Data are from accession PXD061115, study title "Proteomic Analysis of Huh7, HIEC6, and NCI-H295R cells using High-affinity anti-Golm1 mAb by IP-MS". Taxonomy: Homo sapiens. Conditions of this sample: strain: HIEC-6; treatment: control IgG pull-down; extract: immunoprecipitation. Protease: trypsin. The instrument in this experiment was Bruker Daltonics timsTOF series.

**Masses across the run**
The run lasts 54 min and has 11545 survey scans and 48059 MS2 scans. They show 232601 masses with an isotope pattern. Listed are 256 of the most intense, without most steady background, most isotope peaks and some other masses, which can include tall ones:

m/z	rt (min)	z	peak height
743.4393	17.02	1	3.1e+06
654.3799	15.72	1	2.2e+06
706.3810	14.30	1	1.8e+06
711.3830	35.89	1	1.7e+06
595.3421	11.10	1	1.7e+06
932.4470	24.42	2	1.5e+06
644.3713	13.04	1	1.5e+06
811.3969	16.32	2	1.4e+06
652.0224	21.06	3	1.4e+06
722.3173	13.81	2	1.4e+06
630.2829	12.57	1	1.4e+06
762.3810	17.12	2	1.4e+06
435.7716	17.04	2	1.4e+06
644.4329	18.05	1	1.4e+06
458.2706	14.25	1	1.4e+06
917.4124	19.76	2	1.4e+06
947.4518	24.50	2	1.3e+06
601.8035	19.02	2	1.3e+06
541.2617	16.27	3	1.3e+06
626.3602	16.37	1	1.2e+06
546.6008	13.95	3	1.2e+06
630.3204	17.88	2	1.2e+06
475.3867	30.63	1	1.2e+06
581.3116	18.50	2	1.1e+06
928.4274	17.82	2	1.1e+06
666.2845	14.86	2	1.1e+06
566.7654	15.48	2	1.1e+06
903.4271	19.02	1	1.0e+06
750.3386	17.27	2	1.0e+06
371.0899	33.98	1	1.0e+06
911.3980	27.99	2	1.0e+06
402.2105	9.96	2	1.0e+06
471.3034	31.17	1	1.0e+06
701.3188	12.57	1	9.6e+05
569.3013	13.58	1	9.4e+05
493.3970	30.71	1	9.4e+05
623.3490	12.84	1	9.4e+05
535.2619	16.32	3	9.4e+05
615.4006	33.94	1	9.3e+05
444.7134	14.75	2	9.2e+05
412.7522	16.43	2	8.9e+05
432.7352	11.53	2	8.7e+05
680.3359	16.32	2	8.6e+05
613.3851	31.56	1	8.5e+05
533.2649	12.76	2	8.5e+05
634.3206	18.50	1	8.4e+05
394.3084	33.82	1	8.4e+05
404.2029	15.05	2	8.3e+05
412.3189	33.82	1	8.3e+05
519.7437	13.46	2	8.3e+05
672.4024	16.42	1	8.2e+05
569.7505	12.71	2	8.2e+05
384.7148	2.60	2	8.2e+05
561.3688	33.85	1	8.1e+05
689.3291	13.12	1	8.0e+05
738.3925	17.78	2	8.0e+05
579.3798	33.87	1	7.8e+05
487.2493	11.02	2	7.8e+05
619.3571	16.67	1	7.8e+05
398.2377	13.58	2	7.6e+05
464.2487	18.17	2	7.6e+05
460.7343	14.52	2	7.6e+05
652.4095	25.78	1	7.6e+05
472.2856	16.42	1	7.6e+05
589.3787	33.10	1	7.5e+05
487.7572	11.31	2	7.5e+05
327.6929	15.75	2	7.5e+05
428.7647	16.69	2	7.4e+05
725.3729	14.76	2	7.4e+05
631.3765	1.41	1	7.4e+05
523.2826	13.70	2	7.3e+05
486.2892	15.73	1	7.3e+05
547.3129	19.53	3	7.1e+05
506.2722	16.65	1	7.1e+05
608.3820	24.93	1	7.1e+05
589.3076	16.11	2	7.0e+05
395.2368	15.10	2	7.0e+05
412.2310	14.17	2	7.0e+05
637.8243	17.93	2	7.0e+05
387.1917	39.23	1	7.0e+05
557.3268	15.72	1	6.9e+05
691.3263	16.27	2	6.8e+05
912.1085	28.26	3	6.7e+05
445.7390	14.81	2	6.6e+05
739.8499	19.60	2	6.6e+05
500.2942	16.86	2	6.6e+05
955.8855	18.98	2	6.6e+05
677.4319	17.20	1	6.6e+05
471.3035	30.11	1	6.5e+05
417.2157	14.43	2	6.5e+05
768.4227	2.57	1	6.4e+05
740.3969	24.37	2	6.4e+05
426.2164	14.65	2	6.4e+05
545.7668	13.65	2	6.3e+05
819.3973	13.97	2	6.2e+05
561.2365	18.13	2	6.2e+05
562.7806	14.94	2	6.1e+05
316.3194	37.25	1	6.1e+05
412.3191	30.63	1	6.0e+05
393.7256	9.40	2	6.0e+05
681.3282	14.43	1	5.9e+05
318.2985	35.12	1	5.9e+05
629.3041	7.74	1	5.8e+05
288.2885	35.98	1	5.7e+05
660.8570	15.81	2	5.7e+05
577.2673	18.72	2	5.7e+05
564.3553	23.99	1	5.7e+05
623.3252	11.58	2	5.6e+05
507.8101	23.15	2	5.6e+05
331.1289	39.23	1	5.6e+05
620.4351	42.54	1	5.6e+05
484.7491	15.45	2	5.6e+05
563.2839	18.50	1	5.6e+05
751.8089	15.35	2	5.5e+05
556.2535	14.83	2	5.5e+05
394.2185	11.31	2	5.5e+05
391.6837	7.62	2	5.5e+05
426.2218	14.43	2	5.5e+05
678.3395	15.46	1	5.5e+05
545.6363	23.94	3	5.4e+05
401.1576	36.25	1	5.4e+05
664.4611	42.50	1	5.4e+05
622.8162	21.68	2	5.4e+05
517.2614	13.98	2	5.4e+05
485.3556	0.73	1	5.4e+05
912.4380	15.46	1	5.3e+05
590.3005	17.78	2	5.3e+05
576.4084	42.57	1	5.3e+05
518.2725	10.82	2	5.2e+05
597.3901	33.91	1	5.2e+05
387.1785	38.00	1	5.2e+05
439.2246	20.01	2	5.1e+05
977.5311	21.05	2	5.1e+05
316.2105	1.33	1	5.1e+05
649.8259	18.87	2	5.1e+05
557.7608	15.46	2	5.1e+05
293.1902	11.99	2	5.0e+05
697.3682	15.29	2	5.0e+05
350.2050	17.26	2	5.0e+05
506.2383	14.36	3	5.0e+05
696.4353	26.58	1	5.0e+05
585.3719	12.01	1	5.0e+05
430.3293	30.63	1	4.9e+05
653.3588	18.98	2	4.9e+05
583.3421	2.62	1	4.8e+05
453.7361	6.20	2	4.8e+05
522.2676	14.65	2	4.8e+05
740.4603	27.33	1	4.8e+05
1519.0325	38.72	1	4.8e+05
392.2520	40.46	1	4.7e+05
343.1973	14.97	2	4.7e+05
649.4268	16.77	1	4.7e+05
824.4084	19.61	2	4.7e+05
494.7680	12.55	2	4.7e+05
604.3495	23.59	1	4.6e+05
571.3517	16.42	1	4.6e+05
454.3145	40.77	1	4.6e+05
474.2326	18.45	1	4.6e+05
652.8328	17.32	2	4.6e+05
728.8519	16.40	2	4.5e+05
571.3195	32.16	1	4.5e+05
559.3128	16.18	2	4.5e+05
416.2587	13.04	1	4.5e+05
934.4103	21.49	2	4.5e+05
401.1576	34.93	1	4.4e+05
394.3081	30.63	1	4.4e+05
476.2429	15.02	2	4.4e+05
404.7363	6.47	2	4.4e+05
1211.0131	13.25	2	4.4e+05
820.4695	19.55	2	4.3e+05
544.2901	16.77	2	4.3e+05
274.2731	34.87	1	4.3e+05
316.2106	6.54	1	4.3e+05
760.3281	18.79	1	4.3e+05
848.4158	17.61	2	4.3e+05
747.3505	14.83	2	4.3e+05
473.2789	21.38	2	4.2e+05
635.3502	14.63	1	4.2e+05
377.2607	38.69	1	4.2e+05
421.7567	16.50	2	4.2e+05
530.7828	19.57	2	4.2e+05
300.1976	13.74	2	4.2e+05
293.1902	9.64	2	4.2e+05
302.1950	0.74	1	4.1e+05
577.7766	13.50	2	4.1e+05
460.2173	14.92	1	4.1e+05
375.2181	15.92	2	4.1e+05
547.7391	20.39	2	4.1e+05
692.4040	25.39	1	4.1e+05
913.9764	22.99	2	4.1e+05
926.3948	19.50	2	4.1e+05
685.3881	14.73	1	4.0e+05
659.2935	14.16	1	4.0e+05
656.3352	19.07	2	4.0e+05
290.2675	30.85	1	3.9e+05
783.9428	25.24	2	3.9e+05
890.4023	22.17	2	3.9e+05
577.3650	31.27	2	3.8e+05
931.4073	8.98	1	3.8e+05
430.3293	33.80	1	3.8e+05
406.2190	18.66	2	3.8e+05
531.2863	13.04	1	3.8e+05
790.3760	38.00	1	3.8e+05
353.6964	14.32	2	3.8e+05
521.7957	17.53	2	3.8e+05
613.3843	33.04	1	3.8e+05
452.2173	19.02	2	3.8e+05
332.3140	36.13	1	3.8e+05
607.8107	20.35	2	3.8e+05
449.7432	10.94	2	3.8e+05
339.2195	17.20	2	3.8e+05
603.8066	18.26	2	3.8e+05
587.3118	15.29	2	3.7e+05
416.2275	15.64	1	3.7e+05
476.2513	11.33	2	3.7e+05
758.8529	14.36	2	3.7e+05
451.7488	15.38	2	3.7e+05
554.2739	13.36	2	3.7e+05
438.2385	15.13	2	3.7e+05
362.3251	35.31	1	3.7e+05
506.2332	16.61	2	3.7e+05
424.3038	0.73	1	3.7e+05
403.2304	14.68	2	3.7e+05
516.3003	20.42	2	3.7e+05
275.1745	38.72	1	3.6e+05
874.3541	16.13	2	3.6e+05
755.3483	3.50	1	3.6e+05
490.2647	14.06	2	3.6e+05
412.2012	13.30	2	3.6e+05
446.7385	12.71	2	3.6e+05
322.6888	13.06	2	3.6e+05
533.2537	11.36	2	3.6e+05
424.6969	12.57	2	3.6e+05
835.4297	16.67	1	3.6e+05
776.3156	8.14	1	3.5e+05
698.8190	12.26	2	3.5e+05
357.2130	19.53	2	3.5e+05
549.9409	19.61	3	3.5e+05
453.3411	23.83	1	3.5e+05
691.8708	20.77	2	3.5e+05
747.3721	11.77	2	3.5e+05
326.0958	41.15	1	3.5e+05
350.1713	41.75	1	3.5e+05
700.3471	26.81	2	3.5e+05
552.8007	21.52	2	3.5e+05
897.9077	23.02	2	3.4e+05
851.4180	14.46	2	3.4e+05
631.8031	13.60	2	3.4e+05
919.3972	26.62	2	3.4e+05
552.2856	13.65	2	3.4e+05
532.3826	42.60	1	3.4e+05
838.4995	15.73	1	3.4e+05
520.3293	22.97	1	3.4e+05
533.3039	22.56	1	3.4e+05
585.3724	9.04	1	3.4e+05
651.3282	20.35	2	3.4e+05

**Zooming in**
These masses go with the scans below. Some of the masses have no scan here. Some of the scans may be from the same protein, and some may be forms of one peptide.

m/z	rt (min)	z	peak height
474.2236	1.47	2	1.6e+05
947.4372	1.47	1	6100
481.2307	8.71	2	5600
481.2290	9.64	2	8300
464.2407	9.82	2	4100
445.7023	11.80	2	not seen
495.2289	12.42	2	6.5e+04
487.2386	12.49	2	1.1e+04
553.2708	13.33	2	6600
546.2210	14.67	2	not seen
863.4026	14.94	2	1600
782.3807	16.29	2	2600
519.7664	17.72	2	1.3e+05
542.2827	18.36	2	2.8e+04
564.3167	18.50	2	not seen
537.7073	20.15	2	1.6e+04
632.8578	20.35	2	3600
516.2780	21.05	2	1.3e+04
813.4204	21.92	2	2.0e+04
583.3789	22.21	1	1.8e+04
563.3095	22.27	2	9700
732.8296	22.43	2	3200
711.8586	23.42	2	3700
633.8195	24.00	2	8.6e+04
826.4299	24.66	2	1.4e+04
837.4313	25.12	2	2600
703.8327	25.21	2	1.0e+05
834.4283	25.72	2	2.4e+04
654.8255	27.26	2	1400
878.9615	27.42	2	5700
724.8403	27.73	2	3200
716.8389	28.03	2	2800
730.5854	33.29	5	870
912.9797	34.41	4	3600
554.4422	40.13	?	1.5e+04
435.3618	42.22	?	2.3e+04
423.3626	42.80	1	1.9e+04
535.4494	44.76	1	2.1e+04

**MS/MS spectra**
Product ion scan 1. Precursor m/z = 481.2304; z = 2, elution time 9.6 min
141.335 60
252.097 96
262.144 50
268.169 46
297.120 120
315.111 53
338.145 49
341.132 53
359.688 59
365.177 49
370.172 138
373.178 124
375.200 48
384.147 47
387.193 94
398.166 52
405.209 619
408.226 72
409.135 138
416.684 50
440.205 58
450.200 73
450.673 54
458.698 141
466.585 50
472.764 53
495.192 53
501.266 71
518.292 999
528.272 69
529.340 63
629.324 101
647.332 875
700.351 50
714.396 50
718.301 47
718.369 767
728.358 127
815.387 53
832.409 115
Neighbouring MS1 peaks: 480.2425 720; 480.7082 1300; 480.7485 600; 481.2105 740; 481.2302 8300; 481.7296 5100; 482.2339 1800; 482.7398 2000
Best hit: ENAELE[Methyl]SR
How sure: fairly confident
Fragment ions:
| m/z | ion |
|---|---|
| 518.292 | y4 |
| 647.332 | y5 |
| 718.369 | y6 |
| 405.209 | y3 |
| 297.120 | b3-H2O |
| 832.409 | y7 |
| 629.324 | y5-H2O |
| 387.193 | y3-H2O |
| 501.266 | y4-NH3 |
| 359.688 | y6^2 |
| 815.387 | y7-NH3 |
| 700.351 | y6-H2O |

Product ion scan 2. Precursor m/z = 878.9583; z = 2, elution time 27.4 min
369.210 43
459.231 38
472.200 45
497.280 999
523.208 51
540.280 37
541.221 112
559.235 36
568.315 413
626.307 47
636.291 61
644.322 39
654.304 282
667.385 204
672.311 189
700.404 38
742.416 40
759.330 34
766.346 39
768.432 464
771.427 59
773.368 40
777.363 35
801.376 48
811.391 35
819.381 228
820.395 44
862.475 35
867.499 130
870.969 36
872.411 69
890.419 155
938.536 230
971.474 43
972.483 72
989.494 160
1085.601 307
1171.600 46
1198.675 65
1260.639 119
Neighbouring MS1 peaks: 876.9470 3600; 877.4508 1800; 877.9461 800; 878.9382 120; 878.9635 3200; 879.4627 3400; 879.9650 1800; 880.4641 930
Best hit: [Acetyl]-SSGPTSLFAVTVAPPGAR
How sure: leaning
From: Heterogeneous nuclear ribonucleoprotein U (HNRNPU, Q00839), if the peptide is right
Fragment ions:
| m/z | ion |
|---|---|
| 497.280 | y5 |
| 768.432 | y8 |
| 568.315 | y6 |
| 1085.601 | y11 |
| 654.304 | b7-H2O |
| 938.536 | y10 |
| 819.381 | b8 |
| 667.385 | y7 |
| 672.311 | b7 |
| 989.494 | b10 |
| 890.419 | b9 |
| 867.499 | y9 |
| 1260.639 | b13 |
| 541.221 | b6-H2O |
| 872.411 | b9-H2O |
| 1198.675 | y12 |
| 801.376 | b8-H2O |
| 1171.600 | b12-H2O |
| 472.200 | b5 |
| 369.210 | internal TVAP |
| 971.474 | b10-H2O |
| 742.416 | y15^2 |
| 644.322 | a7 |
| 559.235 | b6 |

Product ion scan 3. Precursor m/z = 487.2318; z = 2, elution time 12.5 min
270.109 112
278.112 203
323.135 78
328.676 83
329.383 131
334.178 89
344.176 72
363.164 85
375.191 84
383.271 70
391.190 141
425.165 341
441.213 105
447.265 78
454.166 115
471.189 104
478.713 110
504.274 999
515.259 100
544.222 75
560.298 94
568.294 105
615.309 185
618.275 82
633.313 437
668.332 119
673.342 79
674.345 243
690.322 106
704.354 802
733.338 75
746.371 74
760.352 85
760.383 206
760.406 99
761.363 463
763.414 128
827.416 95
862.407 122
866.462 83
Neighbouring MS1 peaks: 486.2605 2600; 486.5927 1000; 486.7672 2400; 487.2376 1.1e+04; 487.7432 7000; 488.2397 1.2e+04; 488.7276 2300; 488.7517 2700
Best hit: [Delta:H(2)C(2)]-ENAELESR
How sure: leaning
Fragment ions:
| m/z | ion |
|---|---|
| 504.274 | y4 |
| 704.354 | y6 |
| 633.313 | y5 |
| 615.309 | y5-H2O |
| 391.190 | y3 |
| 270.109 | b2 |
| 478.713 | parent-NH3^2 |
| 323.135 | b3-H2O |

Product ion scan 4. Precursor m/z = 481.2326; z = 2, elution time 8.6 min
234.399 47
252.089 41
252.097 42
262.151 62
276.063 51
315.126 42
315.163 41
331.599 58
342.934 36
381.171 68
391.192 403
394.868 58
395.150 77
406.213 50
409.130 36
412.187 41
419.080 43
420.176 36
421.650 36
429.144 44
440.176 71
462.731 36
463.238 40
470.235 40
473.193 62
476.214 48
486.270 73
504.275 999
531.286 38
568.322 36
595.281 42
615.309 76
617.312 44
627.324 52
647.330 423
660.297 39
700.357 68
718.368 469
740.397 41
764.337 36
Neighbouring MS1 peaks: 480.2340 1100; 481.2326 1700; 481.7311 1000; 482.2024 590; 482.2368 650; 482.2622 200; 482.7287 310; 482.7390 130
Best hit: ENAE[Methyl]LESR
How sure: fairly confident
Fragment ions:
| m/z | ion |
|---|---|
| 504.275 | y4 |
| 718.368 | y6 |
| 647.330 | y5 |
| 391.192 | y3 |
| 486.270 | y4-H2O |
| 440.176 | b4-H2O |
| 700.357 | y6-H2O |
| 262.151 | y2 |
| 315.126 | b3 |
| 315.163 | y5-H2O^2 |

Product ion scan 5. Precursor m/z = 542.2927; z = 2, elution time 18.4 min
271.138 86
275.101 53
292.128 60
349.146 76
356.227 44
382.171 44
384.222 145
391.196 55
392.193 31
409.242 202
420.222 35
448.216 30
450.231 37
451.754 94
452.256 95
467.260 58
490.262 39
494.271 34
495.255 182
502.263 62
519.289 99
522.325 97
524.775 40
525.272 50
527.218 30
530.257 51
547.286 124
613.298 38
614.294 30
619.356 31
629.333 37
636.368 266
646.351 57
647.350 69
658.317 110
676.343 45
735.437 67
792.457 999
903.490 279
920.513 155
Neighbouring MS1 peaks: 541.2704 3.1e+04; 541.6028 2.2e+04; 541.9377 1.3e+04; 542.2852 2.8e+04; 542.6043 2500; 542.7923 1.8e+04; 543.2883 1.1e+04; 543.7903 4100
Best hit: YQGVNLYVK
How sure: confident
From: Polyadenylate-binding protein 1 (PABPC1, P11940) (or a close relative)
Fragment ions:
| m/z | ion |
|---|---|
| 792.457 | y7 |
| 903.490 | y8-NH3 |
| 636.368 | y5 |
| 409.242 | y3 |
| 920.513 | y8 |
| 384.222 | internal GVNL |
| 658.317 | b6-NH3 |
| 522.325 | y4 |
| 271.138 | internal GVN |
| 349.146 | b3 |
| 735.437 | y6 |
| 292.128 | b2 |
| 391.196 | internal NLY |
| 275.101 | b2-NH3 |
| 490.262 | internal VNLY |
| 420.222 | a4 |
| 448.216 | b4 |

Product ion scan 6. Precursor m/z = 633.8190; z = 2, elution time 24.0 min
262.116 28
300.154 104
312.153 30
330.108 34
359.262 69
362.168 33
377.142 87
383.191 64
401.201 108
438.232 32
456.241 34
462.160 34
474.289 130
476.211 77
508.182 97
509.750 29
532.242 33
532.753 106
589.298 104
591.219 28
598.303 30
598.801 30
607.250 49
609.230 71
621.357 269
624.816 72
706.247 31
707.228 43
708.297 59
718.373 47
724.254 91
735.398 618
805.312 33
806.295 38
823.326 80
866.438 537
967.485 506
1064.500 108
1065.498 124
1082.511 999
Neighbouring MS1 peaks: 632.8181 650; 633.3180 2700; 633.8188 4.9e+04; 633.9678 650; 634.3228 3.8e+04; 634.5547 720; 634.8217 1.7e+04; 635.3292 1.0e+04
Best hit: ALDTMNFDVIK
How sure: confident
From: Polyadenylate-binding protein 1 (PABPC1, P11940) (or a close relative)
Fragment ions:
| m/z | ion |
|---|---|
| 1082.511 | y9 |
| 735.398 | y6 |
| 866.438 | y7 |
| 967.485 | y8 |
| 621.357 | y5 |
| 474.289 | y4 |
| 1065.498 | y9-H2O+i |
| 401.201 | b4 |
| 1064.500 | y9-H2O |
| 532.753 | y9-H2O^2 |
| 300.154 | b3 |
| 589.298 | y10-H2O^2 |
| 508.182 | internal MNFD |
| 377.142 | internal NFD |
| 476.211 | internal NFDV |
| 624.816 | parent-H2O^2 |
| 359.262 | y3 |
| 383.191 | b4-H2O |
| 718.373 | y6-NH3 |
| 462.160 | internal DTMN |
| 532.242 | b5 |
| 362.168 | internal FDV |
| 598.801 | y10^2+i |
| 598.303 | y10^2 |
| 262.116 | internal NF |

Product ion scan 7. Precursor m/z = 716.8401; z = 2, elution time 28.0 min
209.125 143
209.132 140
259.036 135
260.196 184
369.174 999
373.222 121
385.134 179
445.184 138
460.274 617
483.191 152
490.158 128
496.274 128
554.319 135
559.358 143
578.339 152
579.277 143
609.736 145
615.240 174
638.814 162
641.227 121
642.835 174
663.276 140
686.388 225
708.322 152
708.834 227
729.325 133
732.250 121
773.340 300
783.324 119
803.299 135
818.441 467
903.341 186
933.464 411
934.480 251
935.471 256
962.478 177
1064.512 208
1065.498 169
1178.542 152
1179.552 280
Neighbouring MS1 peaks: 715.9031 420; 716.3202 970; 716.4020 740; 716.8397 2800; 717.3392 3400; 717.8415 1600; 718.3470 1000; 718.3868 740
Best hit: [Delta:H(2)C(2)]-DLNMDC[Carbamidomethyl]VVAEIK
How sure: fairly confident
Fragment ions:
| m/z | ion |
|---|---|
| 369.174 | b3 |
| 460.274 | y4 |
| 818.441 | y7 |
| 933.464 | y8 |
| 1064.512 | y9 |
| 260.196 | y2 |
| 615.240 | b5 |
| 483.191 | b4-NH3 |
| 708.322 | parent-NH3^2 |
| 1178.542 | y10 |

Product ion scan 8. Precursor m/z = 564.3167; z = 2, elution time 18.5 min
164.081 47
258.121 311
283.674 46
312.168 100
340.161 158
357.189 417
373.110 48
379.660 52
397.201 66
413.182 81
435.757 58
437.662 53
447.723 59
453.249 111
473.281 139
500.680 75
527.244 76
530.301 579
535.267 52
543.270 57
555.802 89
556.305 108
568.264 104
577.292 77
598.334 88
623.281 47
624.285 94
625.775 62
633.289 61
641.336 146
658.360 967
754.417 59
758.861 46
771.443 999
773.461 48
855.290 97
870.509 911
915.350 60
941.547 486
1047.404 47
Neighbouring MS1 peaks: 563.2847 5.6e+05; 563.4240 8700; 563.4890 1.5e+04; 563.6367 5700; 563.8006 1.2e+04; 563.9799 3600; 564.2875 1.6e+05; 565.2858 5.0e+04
Best hit: WAVIQGQAVR
How sure: confident
From: Mitotic interactor and substrate of PLK1 (MISP, Q8IVT2)
Fragment ions:
| m/z | ion |
|---|---|
| 771.443 | y7 |
| 658.360 | y6 |
| 870.509 | y8 |
| 530.301 | y5 |
| 941.547 | y9 |
| 357.189 | b3 |
| 258.121 | b2 |
| 641.336 | y6-NH3 |
| 473.281 | y4 |
| 556.305 | parent-NH3^2+i |
| 555.802 | parent-NH3^2 |
| 598.334 | b5 |
| 754.417 | y7-NH3 |
| 435.757 | y8^2 |

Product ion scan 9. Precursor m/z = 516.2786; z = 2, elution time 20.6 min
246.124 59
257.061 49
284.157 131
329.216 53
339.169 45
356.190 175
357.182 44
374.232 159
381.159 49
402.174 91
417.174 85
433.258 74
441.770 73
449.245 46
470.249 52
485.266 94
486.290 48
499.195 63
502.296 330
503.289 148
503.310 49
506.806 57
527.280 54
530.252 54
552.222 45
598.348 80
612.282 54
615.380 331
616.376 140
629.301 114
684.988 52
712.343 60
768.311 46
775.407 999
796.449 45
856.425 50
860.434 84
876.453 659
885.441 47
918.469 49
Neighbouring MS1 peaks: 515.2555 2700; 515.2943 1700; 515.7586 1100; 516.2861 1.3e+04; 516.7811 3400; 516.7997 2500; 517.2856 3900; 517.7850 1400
Best hit: [Acetyl]-LTC[Carbamidomethyl]LQNLK
How sure: fairly confident
From: Complement decay-accelerating factor (CD55, P08174)
Fragment ions:
| m/z | ion |
|---|---|
| 775.407 | y6 |
| 876.453 | y7 |
| 615.380 | y5 |
| 502.296 | y4 |
| 356.190 | internal LQN |
| 374.232 | y3 |
| 485.266 | y4-NH3 |
| 417.174 | b3 |
| 598.348 | y5-NH3 |
| 530.252 | b4 |
| 885.441 | b7 |

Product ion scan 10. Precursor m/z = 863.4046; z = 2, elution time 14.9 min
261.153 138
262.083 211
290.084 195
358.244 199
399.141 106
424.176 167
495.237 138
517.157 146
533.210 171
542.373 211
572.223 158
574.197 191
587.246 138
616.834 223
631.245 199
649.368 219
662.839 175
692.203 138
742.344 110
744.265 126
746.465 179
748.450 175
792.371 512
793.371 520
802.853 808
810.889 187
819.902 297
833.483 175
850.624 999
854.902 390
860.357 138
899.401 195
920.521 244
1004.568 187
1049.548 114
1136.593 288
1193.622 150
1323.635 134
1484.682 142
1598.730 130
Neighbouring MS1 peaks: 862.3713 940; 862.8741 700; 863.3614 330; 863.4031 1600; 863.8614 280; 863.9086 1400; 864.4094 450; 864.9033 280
Best hit: AATC[Carbamidomethyl]EGSESSGFGKLPK
How sure: confident
From: Centrosomal protein of 131 kDa (CEP131, Q9UPN4)
Fragment ions:
| m/z | ion |
|---|---|
| 792.371 | y15^2 |
| 854.902 | parent-NH3^2 |
| 1136.593 | y11 |
| 920.521 | y9 |
| 542.373 | y5 |
| 746.465 | y7 |
| 833.483 | y8 |
| 533.210 | b5 |
| 572.223 | b6-H2O |
| 1193.622 | y12 |
| 1049.548 | y10 |

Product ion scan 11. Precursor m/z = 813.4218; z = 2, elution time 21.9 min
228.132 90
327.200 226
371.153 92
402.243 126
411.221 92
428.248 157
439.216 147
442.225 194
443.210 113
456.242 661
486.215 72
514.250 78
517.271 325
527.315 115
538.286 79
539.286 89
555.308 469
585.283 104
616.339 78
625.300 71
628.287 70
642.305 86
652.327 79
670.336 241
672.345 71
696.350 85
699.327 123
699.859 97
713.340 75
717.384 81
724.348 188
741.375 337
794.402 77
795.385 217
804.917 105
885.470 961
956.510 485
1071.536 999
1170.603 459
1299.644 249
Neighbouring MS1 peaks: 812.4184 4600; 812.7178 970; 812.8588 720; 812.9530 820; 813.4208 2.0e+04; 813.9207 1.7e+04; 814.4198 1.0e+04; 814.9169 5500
Best hit: LNVEVDAAPTVDLNR
How sure: confident
Fragment ions:
| m/z | ion |
|---|---|
| 1071.536 | y10 |
| 885.470 | y8 |
| 456.242 | b4 |
| 956.510 | y9 |
| 555.308 | b5 |
| 1170.603 | y11 |
| 741.375 | b7 |
| 517.271 | y4 |
| 1299.644 | y12 |
| 670.336 | b6 |
| 327.200 | b3 |
| 795.385 | b8-NH3 |
| 442.225 | internal NVEV |
| 724.348 | b7-NH3 |
| 428.248 | a4 |
| 439.216 | b4-NH3 |
| 402.243 | y3 |
| 527.315 | a5 |
| 443.210 | internal VEVD |
| 804.917 | parent-NH3^2 |
| 699.859 | y13^2 |
| 228.132 | b2 |
| 717.384 | y6 |
| 538.286 | b5-NH3 |
| 652.327 | b6-H2O |
| 616.339 | y5 |
| 794.402 | b8-H2O |

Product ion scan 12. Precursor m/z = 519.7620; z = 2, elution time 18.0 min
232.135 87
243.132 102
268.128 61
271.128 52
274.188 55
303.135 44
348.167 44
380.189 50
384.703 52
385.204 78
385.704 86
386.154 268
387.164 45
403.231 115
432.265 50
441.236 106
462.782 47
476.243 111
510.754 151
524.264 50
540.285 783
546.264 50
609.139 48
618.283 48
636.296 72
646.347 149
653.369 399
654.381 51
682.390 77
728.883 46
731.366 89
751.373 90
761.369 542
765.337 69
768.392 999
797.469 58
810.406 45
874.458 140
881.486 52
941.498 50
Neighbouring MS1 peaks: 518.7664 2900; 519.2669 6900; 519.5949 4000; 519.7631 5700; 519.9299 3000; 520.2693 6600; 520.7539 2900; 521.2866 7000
Best hit: [Acetyl]-DIDIHEVR
How sure: leaning
From: Heterogeneous nuclear ribonucleoprotein U (HNRNPU, Q00839), if the peptide is right
Fragment ions:
| m/z | ion |
|---|---|
| 768.392 | y6 |
| 540.285 | y4 |
| 653.369 | y5 |
| 386.154 | b3 |
| 510.754 | parent-H2O^2 |
| 403.231 | y3 |
| 243.132 | a2 |
| 751.373 | y6-NH3 |
| 636.296 | b5 |
| 765.337 | b6 |
| 274.188 | y2 |
| 271.128 | b2 |
| 384.703 | y6^2 |
| 881.486 | y7 |
| 380.189 | internal IHE |
| 618.283 | b5-H2O |

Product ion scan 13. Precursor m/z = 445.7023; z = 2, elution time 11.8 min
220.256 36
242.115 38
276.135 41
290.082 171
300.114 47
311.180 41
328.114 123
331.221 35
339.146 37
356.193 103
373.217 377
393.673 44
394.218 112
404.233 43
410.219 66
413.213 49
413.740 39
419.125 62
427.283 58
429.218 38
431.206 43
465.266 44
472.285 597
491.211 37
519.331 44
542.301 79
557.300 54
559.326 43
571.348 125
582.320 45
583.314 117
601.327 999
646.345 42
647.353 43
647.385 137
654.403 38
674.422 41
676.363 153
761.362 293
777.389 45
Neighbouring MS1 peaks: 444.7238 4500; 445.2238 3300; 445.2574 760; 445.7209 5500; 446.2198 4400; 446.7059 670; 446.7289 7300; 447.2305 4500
Best hit: [Acetyl]-SC[Carbamidomethyl]EVPTR
How sure: leaning
From: Complement decay-accelerating factor (CD55, P08174), if the peptide is right
Fragment ions:
| m/z | ion |
|---|---|
| 601.327 | y5 |
| 472.285 | y4 |
| 373.217 | y3 |
| 761.362 | y6 |
| 290.082 | b2 |
| 583.314 | y5-H2O |
| 356.193 | y3-NH3 |
| 419.125 | b3 |

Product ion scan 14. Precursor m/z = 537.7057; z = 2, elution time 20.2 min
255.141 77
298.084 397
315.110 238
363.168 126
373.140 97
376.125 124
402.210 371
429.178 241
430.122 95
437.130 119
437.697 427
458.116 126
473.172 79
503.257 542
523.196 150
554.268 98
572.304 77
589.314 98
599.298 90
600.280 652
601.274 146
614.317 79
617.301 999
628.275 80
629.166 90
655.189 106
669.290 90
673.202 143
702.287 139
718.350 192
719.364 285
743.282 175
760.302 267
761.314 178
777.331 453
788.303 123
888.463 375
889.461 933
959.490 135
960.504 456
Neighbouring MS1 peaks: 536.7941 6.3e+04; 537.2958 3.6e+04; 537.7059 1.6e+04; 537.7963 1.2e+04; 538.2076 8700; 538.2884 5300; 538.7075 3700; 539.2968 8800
Best hit: C[Pyro-carbamidomethyl]GPC[Carbamidomethyl]NTFVH
How sure: leaning
Fragment ions:
| m/z | ion |
|---|---|
| 617.301 | y5 |
| 600.280 | y5-NH3 |
| 503.257 | y4 |
| 777.331 | y6 |
| 437.697 | y7^2 |
| 298.084 | b3 |
| 402.210 | y3 |
| 760.302 | y6-NH3 |
| 429.178 | y7-NH3^2 |
| 315.110 | internal GPC[Carbamidomethyl] |
| 523.196 | internal C[Carbamidomethyl]NTF |
| 673.202 | b6 |
| 458.116 | b4 |
| 376.125 | internal C[Carbamidomethyl]NT |
| 655.189 | b6-H2O |
| 255.141 | y2 |

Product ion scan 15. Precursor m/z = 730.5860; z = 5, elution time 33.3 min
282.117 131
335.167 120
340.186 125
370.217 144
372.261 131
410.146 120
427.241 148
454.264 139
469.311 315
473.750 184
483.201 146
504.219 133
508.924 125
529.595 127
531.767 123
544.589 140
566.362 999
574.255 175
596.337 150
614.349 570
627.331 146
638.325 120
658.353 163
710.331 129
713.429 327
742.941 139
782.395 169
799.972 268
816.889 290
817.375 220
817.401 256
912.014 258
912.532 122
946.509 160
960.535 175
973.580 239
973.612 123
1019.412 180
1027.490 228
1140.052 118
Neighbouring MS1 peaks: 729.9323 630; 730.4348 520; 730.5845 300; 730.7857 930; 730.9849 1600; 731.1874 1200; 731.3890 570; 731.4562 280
Best hit: VDKTVAPSTC[Carbamidomethyl]SKPTC[Carbamidomethyl]PPPELLGGPSVFIFPPKPK
How sure: fairly confident
Fragment ions:
| m/z | ion |
|---|---|
| 566.362 | y5 |
| 614.349 | b6 |
| 713.429 | y6 |
| 469.311 | y4 |
| 816.889 | b15^2 |
| 912.014 | y17^2 |
| 973.580 | y8 |
| 960.535 | y18^2 |
| 596.337 | b6-H2O |
| 372.261 | y3 |
| 340.186 | internal PEL |
| 1140.052 | b21^2 |

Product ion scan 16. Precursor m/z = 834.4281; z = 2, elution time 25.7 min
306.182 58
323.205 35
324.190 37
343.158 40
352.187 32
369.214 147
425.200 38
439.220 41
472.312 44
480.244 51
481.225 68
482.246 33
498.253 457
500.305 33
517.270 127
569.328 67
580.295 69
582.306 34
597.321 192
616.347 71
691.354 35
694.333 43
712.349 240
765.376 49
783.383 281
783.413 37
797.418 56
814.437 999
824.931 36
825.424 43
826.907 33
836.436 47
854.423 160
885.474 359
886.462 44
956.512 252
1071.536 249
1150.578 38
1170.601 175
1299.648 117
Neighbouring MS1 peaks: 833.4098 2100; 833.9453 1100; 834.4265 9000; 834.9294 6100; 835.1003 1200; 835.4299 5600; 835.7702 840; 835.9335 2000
Relative to scan 11, the neutral mass is about 42.01 Da heavier. The peaks in common include scan 11's y4, y8, y9, y10, y11 and y12. Shifted by that mass: that scan's b3 to 369.214, b4 to 498.253, b5 to 597.321, b6 to 712.349, b7 to 783.383.
Best hit: [Acetyl]-LNVEVDAAPTVDLNR
How sure: leaning
Fragment ions:
| m/z | ion |
|---|---|
| 814.437 | y7 |
| 498.253 | b4 |
| 885.474 | y8 |
| 783.383 | b7 |
| 956.512 | y9 |
| 1071.536 | y10 |
| 712.349 | b6 |
| 597.321 | b5 |
| 1170.601 | y11 |
| 854.423 | b8 |
| 369.214 | b3 |
| 517.270 | y4 |
| 1299.648 | y12 |
| 580.295 | b5-NH3 |
| 481.225 | b4-NH3 |
| 569.328 | a5 |
| 797.418 | y7-NH3 |
| 480.244 | b4-H2O |
| 765.376 | b7-H2O |
| 825.424 | parent-H2O^2 |
| 694.333 | b6-H2O |
| 343.158 | internal NVE |
| 691.354 | y13-NH3^2 |
| 352.187 | b3-NH3 |

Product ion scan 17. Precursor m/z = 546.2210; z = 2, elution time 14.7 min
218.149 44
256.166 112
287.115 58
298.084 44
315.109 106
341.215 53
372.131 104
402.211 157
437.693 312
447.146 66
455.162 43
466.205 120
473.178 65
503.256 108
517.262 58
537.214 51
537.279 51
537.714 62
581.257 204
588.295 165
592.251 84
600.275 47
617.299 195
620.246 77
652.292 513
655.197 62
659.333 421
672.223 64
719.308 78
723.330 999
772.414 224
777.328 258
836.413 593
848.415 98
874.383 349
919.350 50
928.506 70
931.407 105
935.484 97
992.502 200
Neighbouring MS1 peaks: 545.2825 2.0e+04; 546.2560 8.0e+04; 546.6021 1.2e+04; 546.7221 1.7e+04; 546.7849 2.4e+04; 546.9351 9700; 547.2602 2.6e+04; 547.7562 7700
Best hit: C[Carbamidomethyl]GPC[Carbamidomethyl]NTFVH
How sure: confident
Fragment ions:
| m/z | ion |
|---|---|
| 874.383 | y7 |
| 437.693 | y7^2 |
| 777.328 | y6 |
| 617.299 | y5 |
| 402.211 | y3 |
| 466.205 | y8^2 |
| 503.256 | y4 |
| 315.109 | b3 |
| 931.407 | y8 |
| 372.131 | internal PC[Carbamidomethyl]N |
| 719.308 | internal PC[Carbamidomethyl]NTFV |
| 620.246 | internal PC[Carbamidomethyl]NTF |
| 473.178 | internal PC[Carbamidomethyl]NT |
| 672.223 | b6-H2O |
| 537.714 | parent-H2O^2+i |
| 287.115 | a3 |
| 537.214 | parent-H2O^2 |
| 600.275 | y5-NH3 |
Another precursor seems to contribute: VGVLAASM[Oxidation]EAK [z=2] - y2 218.149, y5 581.257, y6 652.292, y7 723.330, y8 836.413, y9 935.484, y10 992.502

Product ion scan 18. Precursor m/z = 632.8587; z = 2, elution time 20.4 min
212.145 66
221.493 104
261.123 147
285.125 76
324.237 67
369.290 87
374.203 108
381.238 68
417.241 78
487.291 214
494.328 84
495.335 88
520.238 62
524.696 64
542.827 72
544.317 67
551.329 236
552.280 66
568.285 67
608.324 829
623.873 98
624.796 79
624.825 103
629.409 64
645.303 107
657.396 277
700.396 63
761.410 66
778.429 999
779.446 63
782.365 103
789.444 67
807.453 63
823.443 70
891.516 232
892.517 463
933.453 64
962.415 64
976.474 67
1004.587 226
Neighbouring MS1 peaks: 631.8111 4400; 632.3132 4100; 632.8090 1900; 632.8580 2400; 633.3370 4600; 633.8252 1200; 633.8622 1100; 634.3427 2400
Best hit: YPILGIPQAHR
How sure: confident
From: Mitotic interactor and substrate of PLK1 (MISP, Q8IVT2)
Fragment ions:
| m/z | ion |
|---|---|
| 778.429 | y7 |
| 608.324 | y5 |
| 657.396 | b6 |
| 551.329 | y10^2 |
| 891.516 | y8 |
| 1004.587 | y9 |
| 487.291 | b4 |
| 261.123 | b2 |
| 374.203 | b3 |
| 544.317 | b5 |
| 761.410 | y7-NH3 |

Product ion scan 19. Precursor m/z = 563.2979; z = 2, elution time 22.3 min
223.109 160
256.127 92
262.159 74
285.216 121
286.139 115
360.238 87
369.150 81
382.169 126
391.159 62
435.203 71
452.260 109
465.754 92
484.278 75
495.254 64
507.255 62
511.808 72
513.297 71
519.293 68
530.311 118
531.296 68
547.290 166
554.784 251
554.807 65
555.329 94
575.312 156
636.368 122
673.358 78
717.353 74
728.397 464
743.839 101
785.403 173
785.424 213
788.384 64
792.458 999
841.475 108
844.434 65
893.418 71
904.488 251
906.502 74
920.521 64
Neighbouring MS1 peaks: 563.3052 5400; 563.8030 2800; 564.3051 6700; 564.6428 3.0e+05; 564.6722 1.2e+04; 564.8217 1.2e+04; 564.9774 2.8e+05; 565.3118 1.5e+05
Relative to scan 5, this peptide measures about 42.01 Da heavier. Shared peaks include that scan's y5, y7 and y8. Moved by the same mass: that scan's b3 to 391.159.
Best hit: [Acetyl]-YQGVNLYVK
How sure: fairly confident
From: Polyadenylate-binding protein 1 (PABPC1, P11940) (or a close relative)
Fragment ions:
| m/z | ion |
|---|---|
| 792.458 | y7 |
| 554.784 | parent-NH3^2 |
| 636.368 | y5 |
| 717.353 | b6 |
| 920.521 | y8 |
| 391.159 | b3 |

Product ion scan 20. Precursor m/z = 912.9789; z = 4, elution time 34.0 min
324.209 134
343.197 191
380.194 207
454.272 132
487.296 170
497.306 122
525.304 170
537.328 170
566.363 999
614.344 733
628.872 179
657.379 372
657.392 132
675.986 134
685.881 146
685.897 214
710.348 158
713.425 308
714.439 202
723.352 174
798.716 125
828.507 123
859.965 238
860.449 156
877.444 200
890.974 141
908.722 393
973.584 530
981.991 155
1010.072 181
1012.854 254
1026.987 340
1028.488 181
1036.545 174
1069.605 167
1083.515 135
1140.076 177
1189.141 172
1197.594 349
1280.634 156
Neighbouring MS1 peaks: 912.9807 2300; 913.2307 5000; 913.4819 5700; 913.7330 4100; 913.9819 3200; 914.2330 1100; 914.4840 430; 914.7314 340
The same neutral mass as scan 15, in a different charge state. Shared peaks include scan 15's b6, b21^2, y5, y6 and y8.
Best hit: VDKTVAPSTC[Carbamidomethyl]SKPTC[Carbamidomethyl]PPPELLGGPSVFIFPPKPK
How sure: fairly confident
Fragment ions:
| m/z | ion |
|---|---|
| 566.363 | y5 |
| 614.344 | b6 |
| 973.584 | y8 |
| 908.722 | parent-NH3^4 |
| 657.379 | y12^2 |
| 1026.987 | b19^2 |
| 713.425 | y6 |
| 685.897 | y13^2 |
| 343.197 | b3 |
| 628.872 | y11^2 |
| 1140.076 | b21^2 |
| 487.296 | y8^2 |
| 525.304 | b5-H2O |
| 1280.634 | b25-NH3^2 |
| 1083.515 | b20^2 |

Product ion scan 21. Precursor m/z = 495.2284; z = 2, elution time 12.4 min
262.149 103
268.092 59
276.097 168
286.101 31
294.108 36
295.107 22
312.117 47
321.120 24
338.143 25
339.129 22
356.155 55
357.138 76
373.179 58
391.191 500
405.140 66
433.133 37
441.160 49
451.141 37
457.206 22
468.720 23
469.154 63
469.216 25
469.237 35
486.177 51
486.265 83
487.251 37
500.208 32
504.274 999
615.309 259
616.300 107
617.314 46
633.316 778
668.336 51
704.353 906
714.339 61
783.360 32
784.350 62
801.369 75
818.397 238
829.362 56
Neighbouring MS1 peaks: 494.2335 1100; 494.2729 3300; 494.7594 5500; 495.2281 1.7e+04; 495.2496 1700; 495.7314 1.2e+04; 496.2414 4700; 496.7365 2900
Relative to scan 4, the neutral mass is about 27.99 Da heavier. Recurring here: that scan's y2, y3 and y4.
Best hit: [Acetyl]-ENAELESR
How sure: fairly confident
Fragment ions:
| m/z | ion |
|---|---|
| 504.274 | y4 |
| 704.353 | y6 |
| 633.316 | y5 |
| 391.191 | y3 |
| 615.309 | y5-H2O |
| 818.397 | y7 |
| 262.149 | y2 |
| 486.265 | y4-H2O |
| 357.138 | b3 |
| 801.369 | y7-NH3 |
| 469.154 | b4-NH3 |
| 268.092 | b2-H2O |
| 373.179 | y3-H2O |
| 486.177 | b4 |
| 487.251 | y4-NH3 |
| 286.101 | b2 |
| 339.129 | b3-H2O |

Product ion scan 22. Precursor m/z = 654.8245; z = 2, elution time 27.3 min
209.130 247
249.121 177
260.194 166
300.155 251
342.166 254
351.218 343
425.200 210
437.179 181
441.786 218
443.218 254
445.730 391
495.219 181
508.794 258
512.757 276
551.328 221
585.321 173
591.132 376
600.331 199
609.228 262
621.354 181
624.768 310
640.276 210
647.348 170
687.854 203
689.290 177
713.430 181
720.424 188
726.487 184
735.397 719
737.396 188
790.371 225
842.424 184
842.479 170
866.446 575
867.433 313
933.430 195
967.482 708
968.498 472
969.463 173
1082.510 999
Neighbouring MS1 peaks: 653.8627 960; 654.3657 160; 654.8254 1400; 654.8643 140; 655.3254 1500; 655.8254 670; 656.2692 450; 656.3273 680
Against scan 6, this peptide measures about 42.01 Da heavier. Shared peaks include scan 6's y5, y6, y7, y8 and y9. Shifted by that mass: scan 6's b3 to 342.166.
Best hit: [Acetyl]-ALDTMNFDVIK
How sure: fairly confident
From: Polyadenylate-binding protein 1 (PABPC1, P11940) (or a close relative)
Fragment ions:
| m/z | ion |
|---|---|
| 1082.510 | y9 |
| 735.397 | y6 |
| 967.482 | y8 |
| 866.446 | y7 |
| 342.166 | b3 |
| 209.130 | b2-H2O |
| 425.200 | b4-H2O |
| 621.354 | y5 |
| 260.194 | y2 |

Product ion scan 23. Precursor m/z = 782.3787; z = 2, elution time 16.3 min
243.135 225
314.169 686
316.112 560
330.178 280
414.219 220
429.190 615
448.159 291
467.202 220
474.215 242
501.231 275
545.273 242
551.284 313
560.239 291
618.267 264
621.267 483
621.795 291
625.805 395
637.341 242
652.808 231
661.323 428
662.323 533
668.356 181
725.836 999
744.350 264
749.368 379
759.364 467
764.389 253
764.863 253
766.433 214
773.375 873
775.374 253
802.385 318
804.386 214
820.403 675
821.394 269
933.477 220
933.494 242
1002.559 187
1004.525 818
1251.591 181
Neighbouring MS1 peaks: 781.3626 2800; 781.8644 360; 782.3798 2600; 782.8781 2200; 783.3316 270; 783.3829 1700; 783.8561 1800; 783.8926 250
Best hit: LEADMALAKEESEK
How sure: confident
From: Centrosomal protein of 131 kDa (CEP131, Q9UPN4)
Fragment ions:
| m/z | ion |
|---|---|
| 725.836 | y13^2 |
| 773.375 | parent-H2O^2 |
| 1004.525 | y9 |
| 314.169 | b3 |
| 820.403 | y7 |
| 429.190 | b4 |
| 316.112 | internal EAD |
| 621.267 | y5 |
| 661.323 | y12^2 |
| 625.805 | y11^2 |
| 749.368 | y6 |
| 802.385 | y7-H2O |
| 560.239 | b5 |
| 744.350 | b7 |
| 474.215 | y4-H2O |
| 933.494 | y8 |
| 652.808 | y12-NH3^2 |
| 243.135 | b2 |

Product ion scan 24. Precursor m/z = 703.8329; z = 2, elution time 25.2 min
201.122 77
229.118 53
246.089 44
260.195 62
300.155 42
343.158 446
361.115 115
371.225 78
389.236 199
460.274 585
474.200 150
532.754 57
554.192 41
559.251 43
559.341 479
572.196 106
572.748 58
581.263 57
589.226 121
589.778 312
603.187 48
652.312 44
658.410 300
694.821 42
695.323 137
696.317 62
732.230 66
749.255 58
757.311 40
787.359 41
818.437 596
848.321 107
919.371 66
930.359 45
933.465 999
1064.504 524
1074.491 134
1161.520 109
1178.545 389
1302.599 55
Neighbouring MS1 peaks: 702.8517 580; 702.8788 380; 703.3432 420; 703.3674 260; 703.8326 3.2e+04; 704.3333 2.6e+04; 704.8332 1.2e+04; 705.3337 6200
Against scan 7, the neutral mass is about 26.01 Da lighter. The peaks in common include that scan's y2, y4, y7, y8, y9 and y10. Shifted by that mass: that scan's b3 to 343.158, b5 to 589.226.
Best hit: DLNMDC[Carbamidomethyl]VVAEIK
How sure: confident
Fragment ions:
| m/z | ion |
|---|---|
| 933.465 | y8 |
| 818.437 | y7 |
| 460.274 | y4 |
| 1064.504 | y9 |
| 559.341 | y5 |
| 343.158 | b3 |
| 1178.545 | y10 |
| 589.778 | y10^2 |
| 658.410 | y6 |
| 389.236 | y3 |
| 474.200 | b4 |
| 695.323 | parent-NH3^2 |
| 589.226 | b5 |
| 361.115 | internal NMD |
| 1161.520 | y10-NH3 |
| 848.321 | b7 |
| 572.196 | b5-NH3 |
| 371.225 | y3-H2O |
| 201.122 | a2 |
| 732.230 | b6-NH3 |
| 260.195 | y2 |
| 749.255 | b6 |
| 532.754 | y9^2 |
| 581.263 | y10-NH3^2 |
| 229.118 | b2 |
| 930.359 | b8-NH3 |
| 246.089 | internal NM |
| 300.155 | internal VAE |
| 694.821 | parent-H2O^2 |

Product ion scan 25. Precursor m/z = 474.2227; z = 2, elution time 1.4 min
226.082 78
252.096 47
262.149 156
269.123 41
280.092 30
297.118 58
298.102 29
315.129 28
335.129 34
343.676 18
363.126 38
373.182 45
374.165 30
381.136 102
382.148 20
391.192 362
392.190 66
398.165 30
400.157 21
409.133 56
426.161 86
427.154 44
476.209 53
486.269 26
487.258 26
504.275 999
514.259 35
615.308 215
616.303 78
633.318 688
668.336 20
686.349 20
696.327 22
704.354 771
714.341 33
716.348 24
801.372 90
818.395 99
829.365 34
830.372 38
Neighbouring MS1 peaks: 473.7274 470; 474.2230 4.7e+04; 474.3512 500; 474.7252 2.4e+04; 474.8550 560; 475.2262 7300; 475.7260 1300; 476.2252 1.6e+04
Compared with scan 1, this peptide measures about 14.02 Da lighter. Moved by the same mass: that scan's y3 to 391.192, y4 to 504.275, y5 to 633.318, y6 to 704.354, y7 to 818.395.
Best hit: ENAELESR
How sure: confident
Fragment ions:
| m/z | ion |
|---|---|
| 504.275 | y4 |
| 704.354 | y6 |
| 633.318 | y5 |
| 391.192 | y3 |
| 615.308 | y5-H2O |
| 262.149 | y2 |
| 818.395 | y7 |
| 801.372 | y7-NH3 |
| 426.161 | b4-H2O |
| 226.082 | b2-H2O |
| 297.118 | b3-H2O |
| 373.182 | y3-H2O |
| 374.165 | y3-NH3 |
| 298.102 | b3-NH3 |
| 315.129 | b3 |
| 486.269 | y4-H2O |
| 686.349 | y6-H2O |
| 343.676 | y6-H2O^2 |

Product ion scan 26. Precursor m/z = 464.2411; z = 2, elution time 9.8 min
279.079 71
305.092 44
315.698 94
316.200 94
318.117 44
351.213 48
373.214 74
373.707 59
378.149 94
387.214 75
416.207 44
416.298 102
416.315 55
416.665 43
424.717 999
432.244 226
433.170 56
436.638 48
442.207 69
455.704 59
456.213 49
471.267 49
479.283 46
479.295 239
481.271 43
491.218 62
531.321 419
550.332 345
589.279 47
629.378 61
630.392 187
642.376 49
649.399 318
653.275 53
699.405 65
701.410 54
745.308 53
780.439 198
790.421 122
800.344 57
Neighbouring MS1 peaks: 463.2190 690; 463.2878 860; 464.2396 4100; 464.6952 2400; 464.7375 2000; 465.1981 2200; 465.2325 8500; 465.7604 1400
Best hit: M[Oxidation]MVAGFKK
How sure: fairly confident
From: Heterogeneous nuclear ribonucleoprotein U (HNRNPU, Q00839)
Fragment ions:
| m/z | ion |
|---|---|
| 550.332 | y5 |
| 649.399 | y6 |
| 479.295 | y4 |
| 432.244 | parent-CH4SO^2 |
| 780.439 | y7 |
| 378.149 | b3 |
| 279.079 | b2 |
| 442.207 | b5-CH4SO |
| 653.275 | b6 |
| 589.279 | b6-CH4SO |

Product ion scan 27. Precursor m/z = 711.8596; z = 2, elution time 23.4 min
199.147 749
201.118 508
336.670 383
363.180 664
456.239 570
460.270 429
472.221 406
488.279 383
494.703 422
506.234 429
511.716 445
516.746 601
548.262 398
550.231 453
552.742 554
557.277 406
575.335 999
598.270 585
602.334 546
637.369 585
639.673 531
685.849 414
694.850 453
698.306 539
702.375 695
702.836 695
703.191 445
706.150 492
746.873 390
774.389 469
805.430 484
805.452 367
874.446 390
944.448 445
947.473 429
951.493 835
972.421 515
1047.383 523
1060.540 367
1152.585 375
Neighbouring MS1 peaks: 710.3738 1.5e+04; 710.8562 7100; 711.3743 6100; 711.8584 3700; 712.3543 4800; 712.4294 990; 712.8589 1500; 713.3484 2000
Best hit: unassigned

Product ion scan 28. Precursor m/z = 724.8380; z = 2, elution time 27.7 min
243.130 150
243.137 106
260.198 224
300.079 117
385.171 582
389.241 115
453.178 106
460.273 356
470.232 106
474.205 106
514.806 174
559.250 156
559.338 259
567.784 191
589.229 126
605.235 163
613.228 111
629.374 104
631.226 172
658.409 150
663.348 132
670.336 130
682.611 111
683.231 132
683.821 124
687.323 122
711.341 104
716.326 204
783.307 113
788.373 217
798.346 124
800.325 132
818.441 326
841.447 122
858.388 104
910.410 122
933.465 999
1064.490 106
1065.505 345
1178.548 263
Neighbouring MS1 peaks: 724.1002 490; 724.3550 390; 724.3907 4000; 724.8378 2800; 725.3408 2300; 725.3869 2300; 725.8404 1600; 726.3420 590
Relative to scan 24, this peptide measures about 42.01 Da heavier. The peaks in common include that scan's y3, y4, y5, y6, y7, y8, y9 and y10. Shifted by that mass: scan 24's b3 to 385.171, b5 to 631.226.
Best hit: [Acetyl]-DLNMDC[Carbamidomethyl]VVAEIK
How sure: fairly confident
Fragment ions:
| m/z | ion |
|---|---|
| 933.465 | y8 |
| 385.171 | b3 |
| 460.273 | y4 |
| 818.441 | y7 |
| 1178.548 | y10 |
| 559.338 | y5 |
| 260.198 | y2 |
| 716.326 | parent-NH3^2 |
| 631.226 | b5 |
| 658.409 | y6 |
| 389.241 | y3 |
| 613.228 | b5-H2O |
| 243.137 | a2 |
| 1064.490 | y9 |

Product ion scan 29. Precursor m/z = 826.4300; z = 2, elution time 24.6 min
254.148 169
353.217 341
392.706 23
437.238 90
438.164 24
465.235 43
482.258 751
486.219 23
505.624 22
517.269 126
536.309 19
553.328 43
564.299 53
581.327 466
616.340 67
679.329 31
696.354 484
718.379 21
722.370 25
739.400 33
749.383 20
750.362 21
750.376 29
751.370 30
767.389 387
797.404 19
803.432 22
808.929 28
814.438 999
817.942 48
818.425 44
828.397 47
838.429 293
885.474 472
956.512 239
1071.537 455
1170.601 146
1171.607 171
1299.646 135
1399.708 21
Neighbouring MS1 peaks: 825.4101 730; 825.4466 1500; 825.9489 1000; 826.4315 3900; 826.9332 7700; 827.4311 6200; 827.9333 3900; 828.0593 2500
Compared with scan 11, the neutral mass is about 26.02 Da heavier. The peaks in common include that scan's y4, y5, y8, y9, y10, y11 and y12. Shifted by that mass: scan 11's b2 to 254.148, b3 to 353.217, b4 to 482.258, b5 to 581.327, b6 to 696.354.
Best hit: [Delta:H(2)C(2)]-LNVEVDAAPTVDLNR
How sure: fairly confident
Fragment ions:
| m/z | ion |
|---|---|
| 814.438 | y7 |
| 482.258 | b4 |
| 696.354 | b6 |
| 885.474 | y8 |
| 581.327 | b5 |
| 1071.537 | y10 |
| 767.389 | b7 |
| 353.217 | b3 |
| 838.429 | b8 |
| 956.512 | y9 |
| 1171.607 | y11+i |
| 254.148 | b2 |
| 1170.601 | y11 |
| 1299.646 | y12 |
| 517.269 | y4 |
| 616.340 | y5 |
| 564.299 | b5-NH3 |
| 465.235 | b4-NH3 |
| 553.328 | a5 |
| 739.400 | a7 |
| 679.329 | b6-NH3 |
| 750.362 | b7-NH3 |
| 749.383 | b7-H2O |
| 797.404 | y7-NH3 |

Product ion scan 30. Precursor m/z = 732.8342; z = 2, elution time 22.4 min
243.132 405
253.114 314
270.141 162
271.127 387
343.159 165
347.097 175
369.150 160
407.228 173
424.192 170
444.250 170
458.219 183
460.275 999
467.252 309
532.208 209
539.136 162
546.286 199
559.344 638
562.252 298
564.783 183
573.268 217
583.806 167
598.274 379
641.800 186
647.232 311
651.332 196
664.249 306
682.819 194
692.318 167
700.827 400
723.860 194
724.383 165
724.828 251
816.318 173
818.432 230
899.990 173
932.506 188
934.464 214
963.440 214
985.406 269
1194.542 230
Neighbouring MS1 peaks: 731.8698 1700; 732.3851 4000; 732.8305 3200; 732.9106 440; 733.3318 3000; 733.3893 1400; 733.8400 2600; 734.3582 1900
Best hit: [Acetyl]-DLNM[Oxidation]DC[Carbamidomethyl]VVAEIK
How sure: tentative
Fragment ions:
| m/z | ion |
|---|---|
| 460.275 | y4 |
| 559.344 | y5 |
| 243.132 | a2 |
| 271.127 | b2 |
| 253.114 | b2-H2O |
| 647.232 | b5 |
| 818.432 | y7 |
| 1194.542 | y10 |
| 532.208 | b4 |

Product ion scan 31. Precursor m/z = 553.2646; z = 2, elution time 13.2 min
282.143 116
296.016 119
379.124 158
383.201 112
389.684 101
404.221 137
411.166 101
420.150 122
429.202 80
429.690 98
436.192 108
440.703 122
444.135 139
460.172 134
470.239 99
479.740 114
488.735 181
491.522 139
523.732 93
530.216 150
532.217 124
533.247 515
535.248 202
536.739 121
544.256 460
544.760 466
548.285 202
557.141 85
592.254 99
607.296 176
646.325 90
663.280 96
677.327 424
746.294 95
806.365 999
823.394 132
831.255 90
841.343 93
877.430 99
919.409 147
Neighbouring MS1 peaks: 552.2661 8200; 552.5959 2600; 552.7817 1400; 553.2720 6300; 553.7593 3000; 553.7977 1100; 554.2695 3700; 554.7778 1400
Best hit: EK[Acetyl]EELMER
How sure: tentative
Competing matches: [Acetyl]-EKEELMER, doubtful
The doubt is over which residue is modified.
From: Moesin (MSN, P26038) (or a close relative)
Fragment ions, assuming the first:
| m/z | ion |
|---|---|
| 806.365 | y6 |
| 544.760 | parent-NH3^2 |
| 544.256 | parent-H2O^2 |
| 677.327 | y5 |
| 548.285 | y4 |
| 488.735 | y7^2 |
| 282.143 | b2-H2O |
| 479.740 | y7-H2O^2 |
| 429.202 | b3 |

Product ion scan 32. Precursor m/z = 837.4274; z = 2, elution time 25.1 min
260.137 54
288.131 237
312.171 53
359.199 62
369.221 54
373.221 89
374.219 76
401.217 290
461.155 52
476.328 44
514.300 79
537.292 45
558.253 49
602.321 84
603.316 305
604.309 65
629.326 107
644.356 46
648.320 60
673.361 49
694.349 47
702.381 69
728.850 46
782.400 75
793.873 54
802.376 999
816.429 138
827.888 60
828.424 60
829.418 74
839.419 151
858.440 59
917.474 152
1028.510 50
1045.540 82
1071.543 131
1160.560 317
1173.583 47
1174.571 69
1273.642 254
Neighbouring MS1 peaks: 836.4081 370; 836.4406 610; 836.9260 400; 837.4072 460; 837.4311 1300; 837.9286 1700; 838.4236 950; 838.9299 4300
Best hit: [Delta:H(2)C(2)]-NFILDQTNVSAAAQR
How sure: fairly confident
From: Heterogeneous nuclear ribonucleoprotein U (HNRNPU, Q00839)
Fragment ions:
| m/z | ion |
|---|---|
| 1160.560 | y11 |
| 603.316 | y6 |
| 401.217 | b3 |
| 1273.642 | y12 |
| 288.131 | b2 |
| 917.474 | y9 |
| 816.429 | y8 |
| 1071.543 | b9 |
| 629.326 | b5 |
| 373.221 | a3 |
| 1045.540 | y10 |
| 514.300 | b4 |
| 702.381 | y7 |
| 828.424 | parent-H2O^2 |
| 858.440 | b7 |
| 260.137 | a2 |
| 1028.510 | y10-NH3 |

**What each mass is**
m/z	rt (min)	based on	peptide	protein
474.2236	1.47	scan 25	ENAELESR	-
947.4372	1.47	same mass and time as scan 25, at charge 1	ENAELESR	-
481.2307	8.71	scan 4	ENAE[Methyl]LESR	-
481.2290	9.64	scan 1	ENAELE[Methyl]SR	-
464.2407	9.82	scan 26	M[Oxidation]MVAGFKK	HNRNPU
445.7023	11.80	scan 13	[Acetyl]-SC[Carbamidomethyl]EVPTR (uncertain)	CD55, if the peptide is right
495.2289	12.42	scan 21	[Acetyl]-ENAELESR	-
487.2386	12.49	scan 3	[Delta:H(2)C(2)]-ENAELESR (uncertain)	-
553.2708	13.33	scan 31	EK[Acetyl]EELMER (site uncertain)	MSN (or a close relative)
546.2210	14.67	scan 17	C[Carbamidomethyl]GPC[Carbamidomethyl]NTFVH	-
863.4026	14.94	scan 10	AATC[Carbamidomethyl]EGSESSGFGKLPK	CEP131
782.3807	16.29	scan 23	LEADMALAKEESEK	CEP131
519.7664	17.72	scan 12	[Acetyl]-DIDIHEVR (uncertain)	HNRNPU, if the peptide is right
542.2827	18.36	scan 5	YQGVNLYVK	PABPC1 (or a close relative)
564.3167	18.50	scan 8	WAVIQGQAVR	MISP
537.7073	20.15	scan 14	C[Pyro-carbamidomethyl]GPC[Carbamidomethyl]NTFVH (uncertain)	-
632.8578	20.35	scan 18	YPILGIPQAHR	MISP
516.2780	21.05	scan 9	[Acetyl]-LTC[Carbamidomethyl]LQNLK	CD55
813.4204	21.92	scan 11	LNVEVDAAPTVDLNR	-
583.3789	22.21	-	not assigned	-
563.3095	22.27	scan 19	[Acetyl]-YQGVNLYVK	PABPC1 (or a close relative)
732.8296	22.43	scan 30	[Acetyl]-DLNM[Oxidation]DC[Carbamidomethyl]VVAEIK (only a guess)	-
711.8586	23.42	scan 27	not assigned	-
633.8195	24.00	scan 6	ALDTMNFDVIK	PABPC1 (or a close relative)
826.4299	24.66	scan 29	[Delta:H(2)C(2)]-LNVEVDAAPTVDLNR	-
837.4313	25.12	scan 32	[Delta:H(2)C(2)]-NFILDQTNVSAAAQR	HNRNPU
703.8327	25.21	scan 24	DLNMDC[Carbamidomethyl]VVAEIK	-
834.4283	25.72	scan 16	[Acetyl]-LNVEVDAAPTVDLNR (uncertain)	-
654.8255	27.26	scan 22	[Acetyl]-ALDTMNFDVIK	PABPC1 (or a close relative)
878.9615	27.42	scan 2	[Acetyl]-SSGPTSLFAVTVAPPGAR (uncertain)	HNRNPU, if the peptide is right
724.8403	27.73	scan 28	[Acetyl]-DLNMDC[Carbamidomethyl]VVAEIK	-
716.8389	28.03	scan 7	[Delta:H(2)C(2)]-DLNMDC[Carbamidomethyl]VVAEIK	-
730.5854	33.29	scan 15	VDKTVAPSTC[Carbamidomethyl]SKPTC[Carbamidomethyl]PPPELLGGPSVFIFPPKPK	-
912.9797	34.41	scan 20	VDKTVAPSTC[Carbamidomethyl]SKPTC[Carbamidomethyl]PPPELLGGPSVFIFPPKPK	-
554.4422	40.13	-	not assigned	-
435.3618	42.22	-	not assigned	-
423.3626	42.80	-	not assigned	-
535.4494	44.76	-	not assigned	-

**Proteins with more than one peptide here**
- Scans 5, 6, 19 and 22: 2 peptides of Polyadenylate-binding protein 1 (PABPC1, P11940). These scans cover residues 68-78 and 291-299 of its 636 residues. Each could also come from a close relative.
- Scans 8 and 18: 2 peptides of Mitotic interactor and substrate of PLK1 (MISP, Q8IVT2). These scans cover residues 7-17 and 144-153 of its 679 residues.
- Scans 10 and 23: 2 peptides of Centrosomal protein of 131 kDa (CEP131, Q9UPN4). These scans cover residues 215-231 and 907-920 of its 1083 residues.
- Scans 26 and 32: 2 peptides of Heterogeneous nuclear ribonucleoprotein U (HNRNPU, Q00839). These scans cover residues 537-544 and 576-590 of its 825 residues. Scans 2 and 12 may belong here too.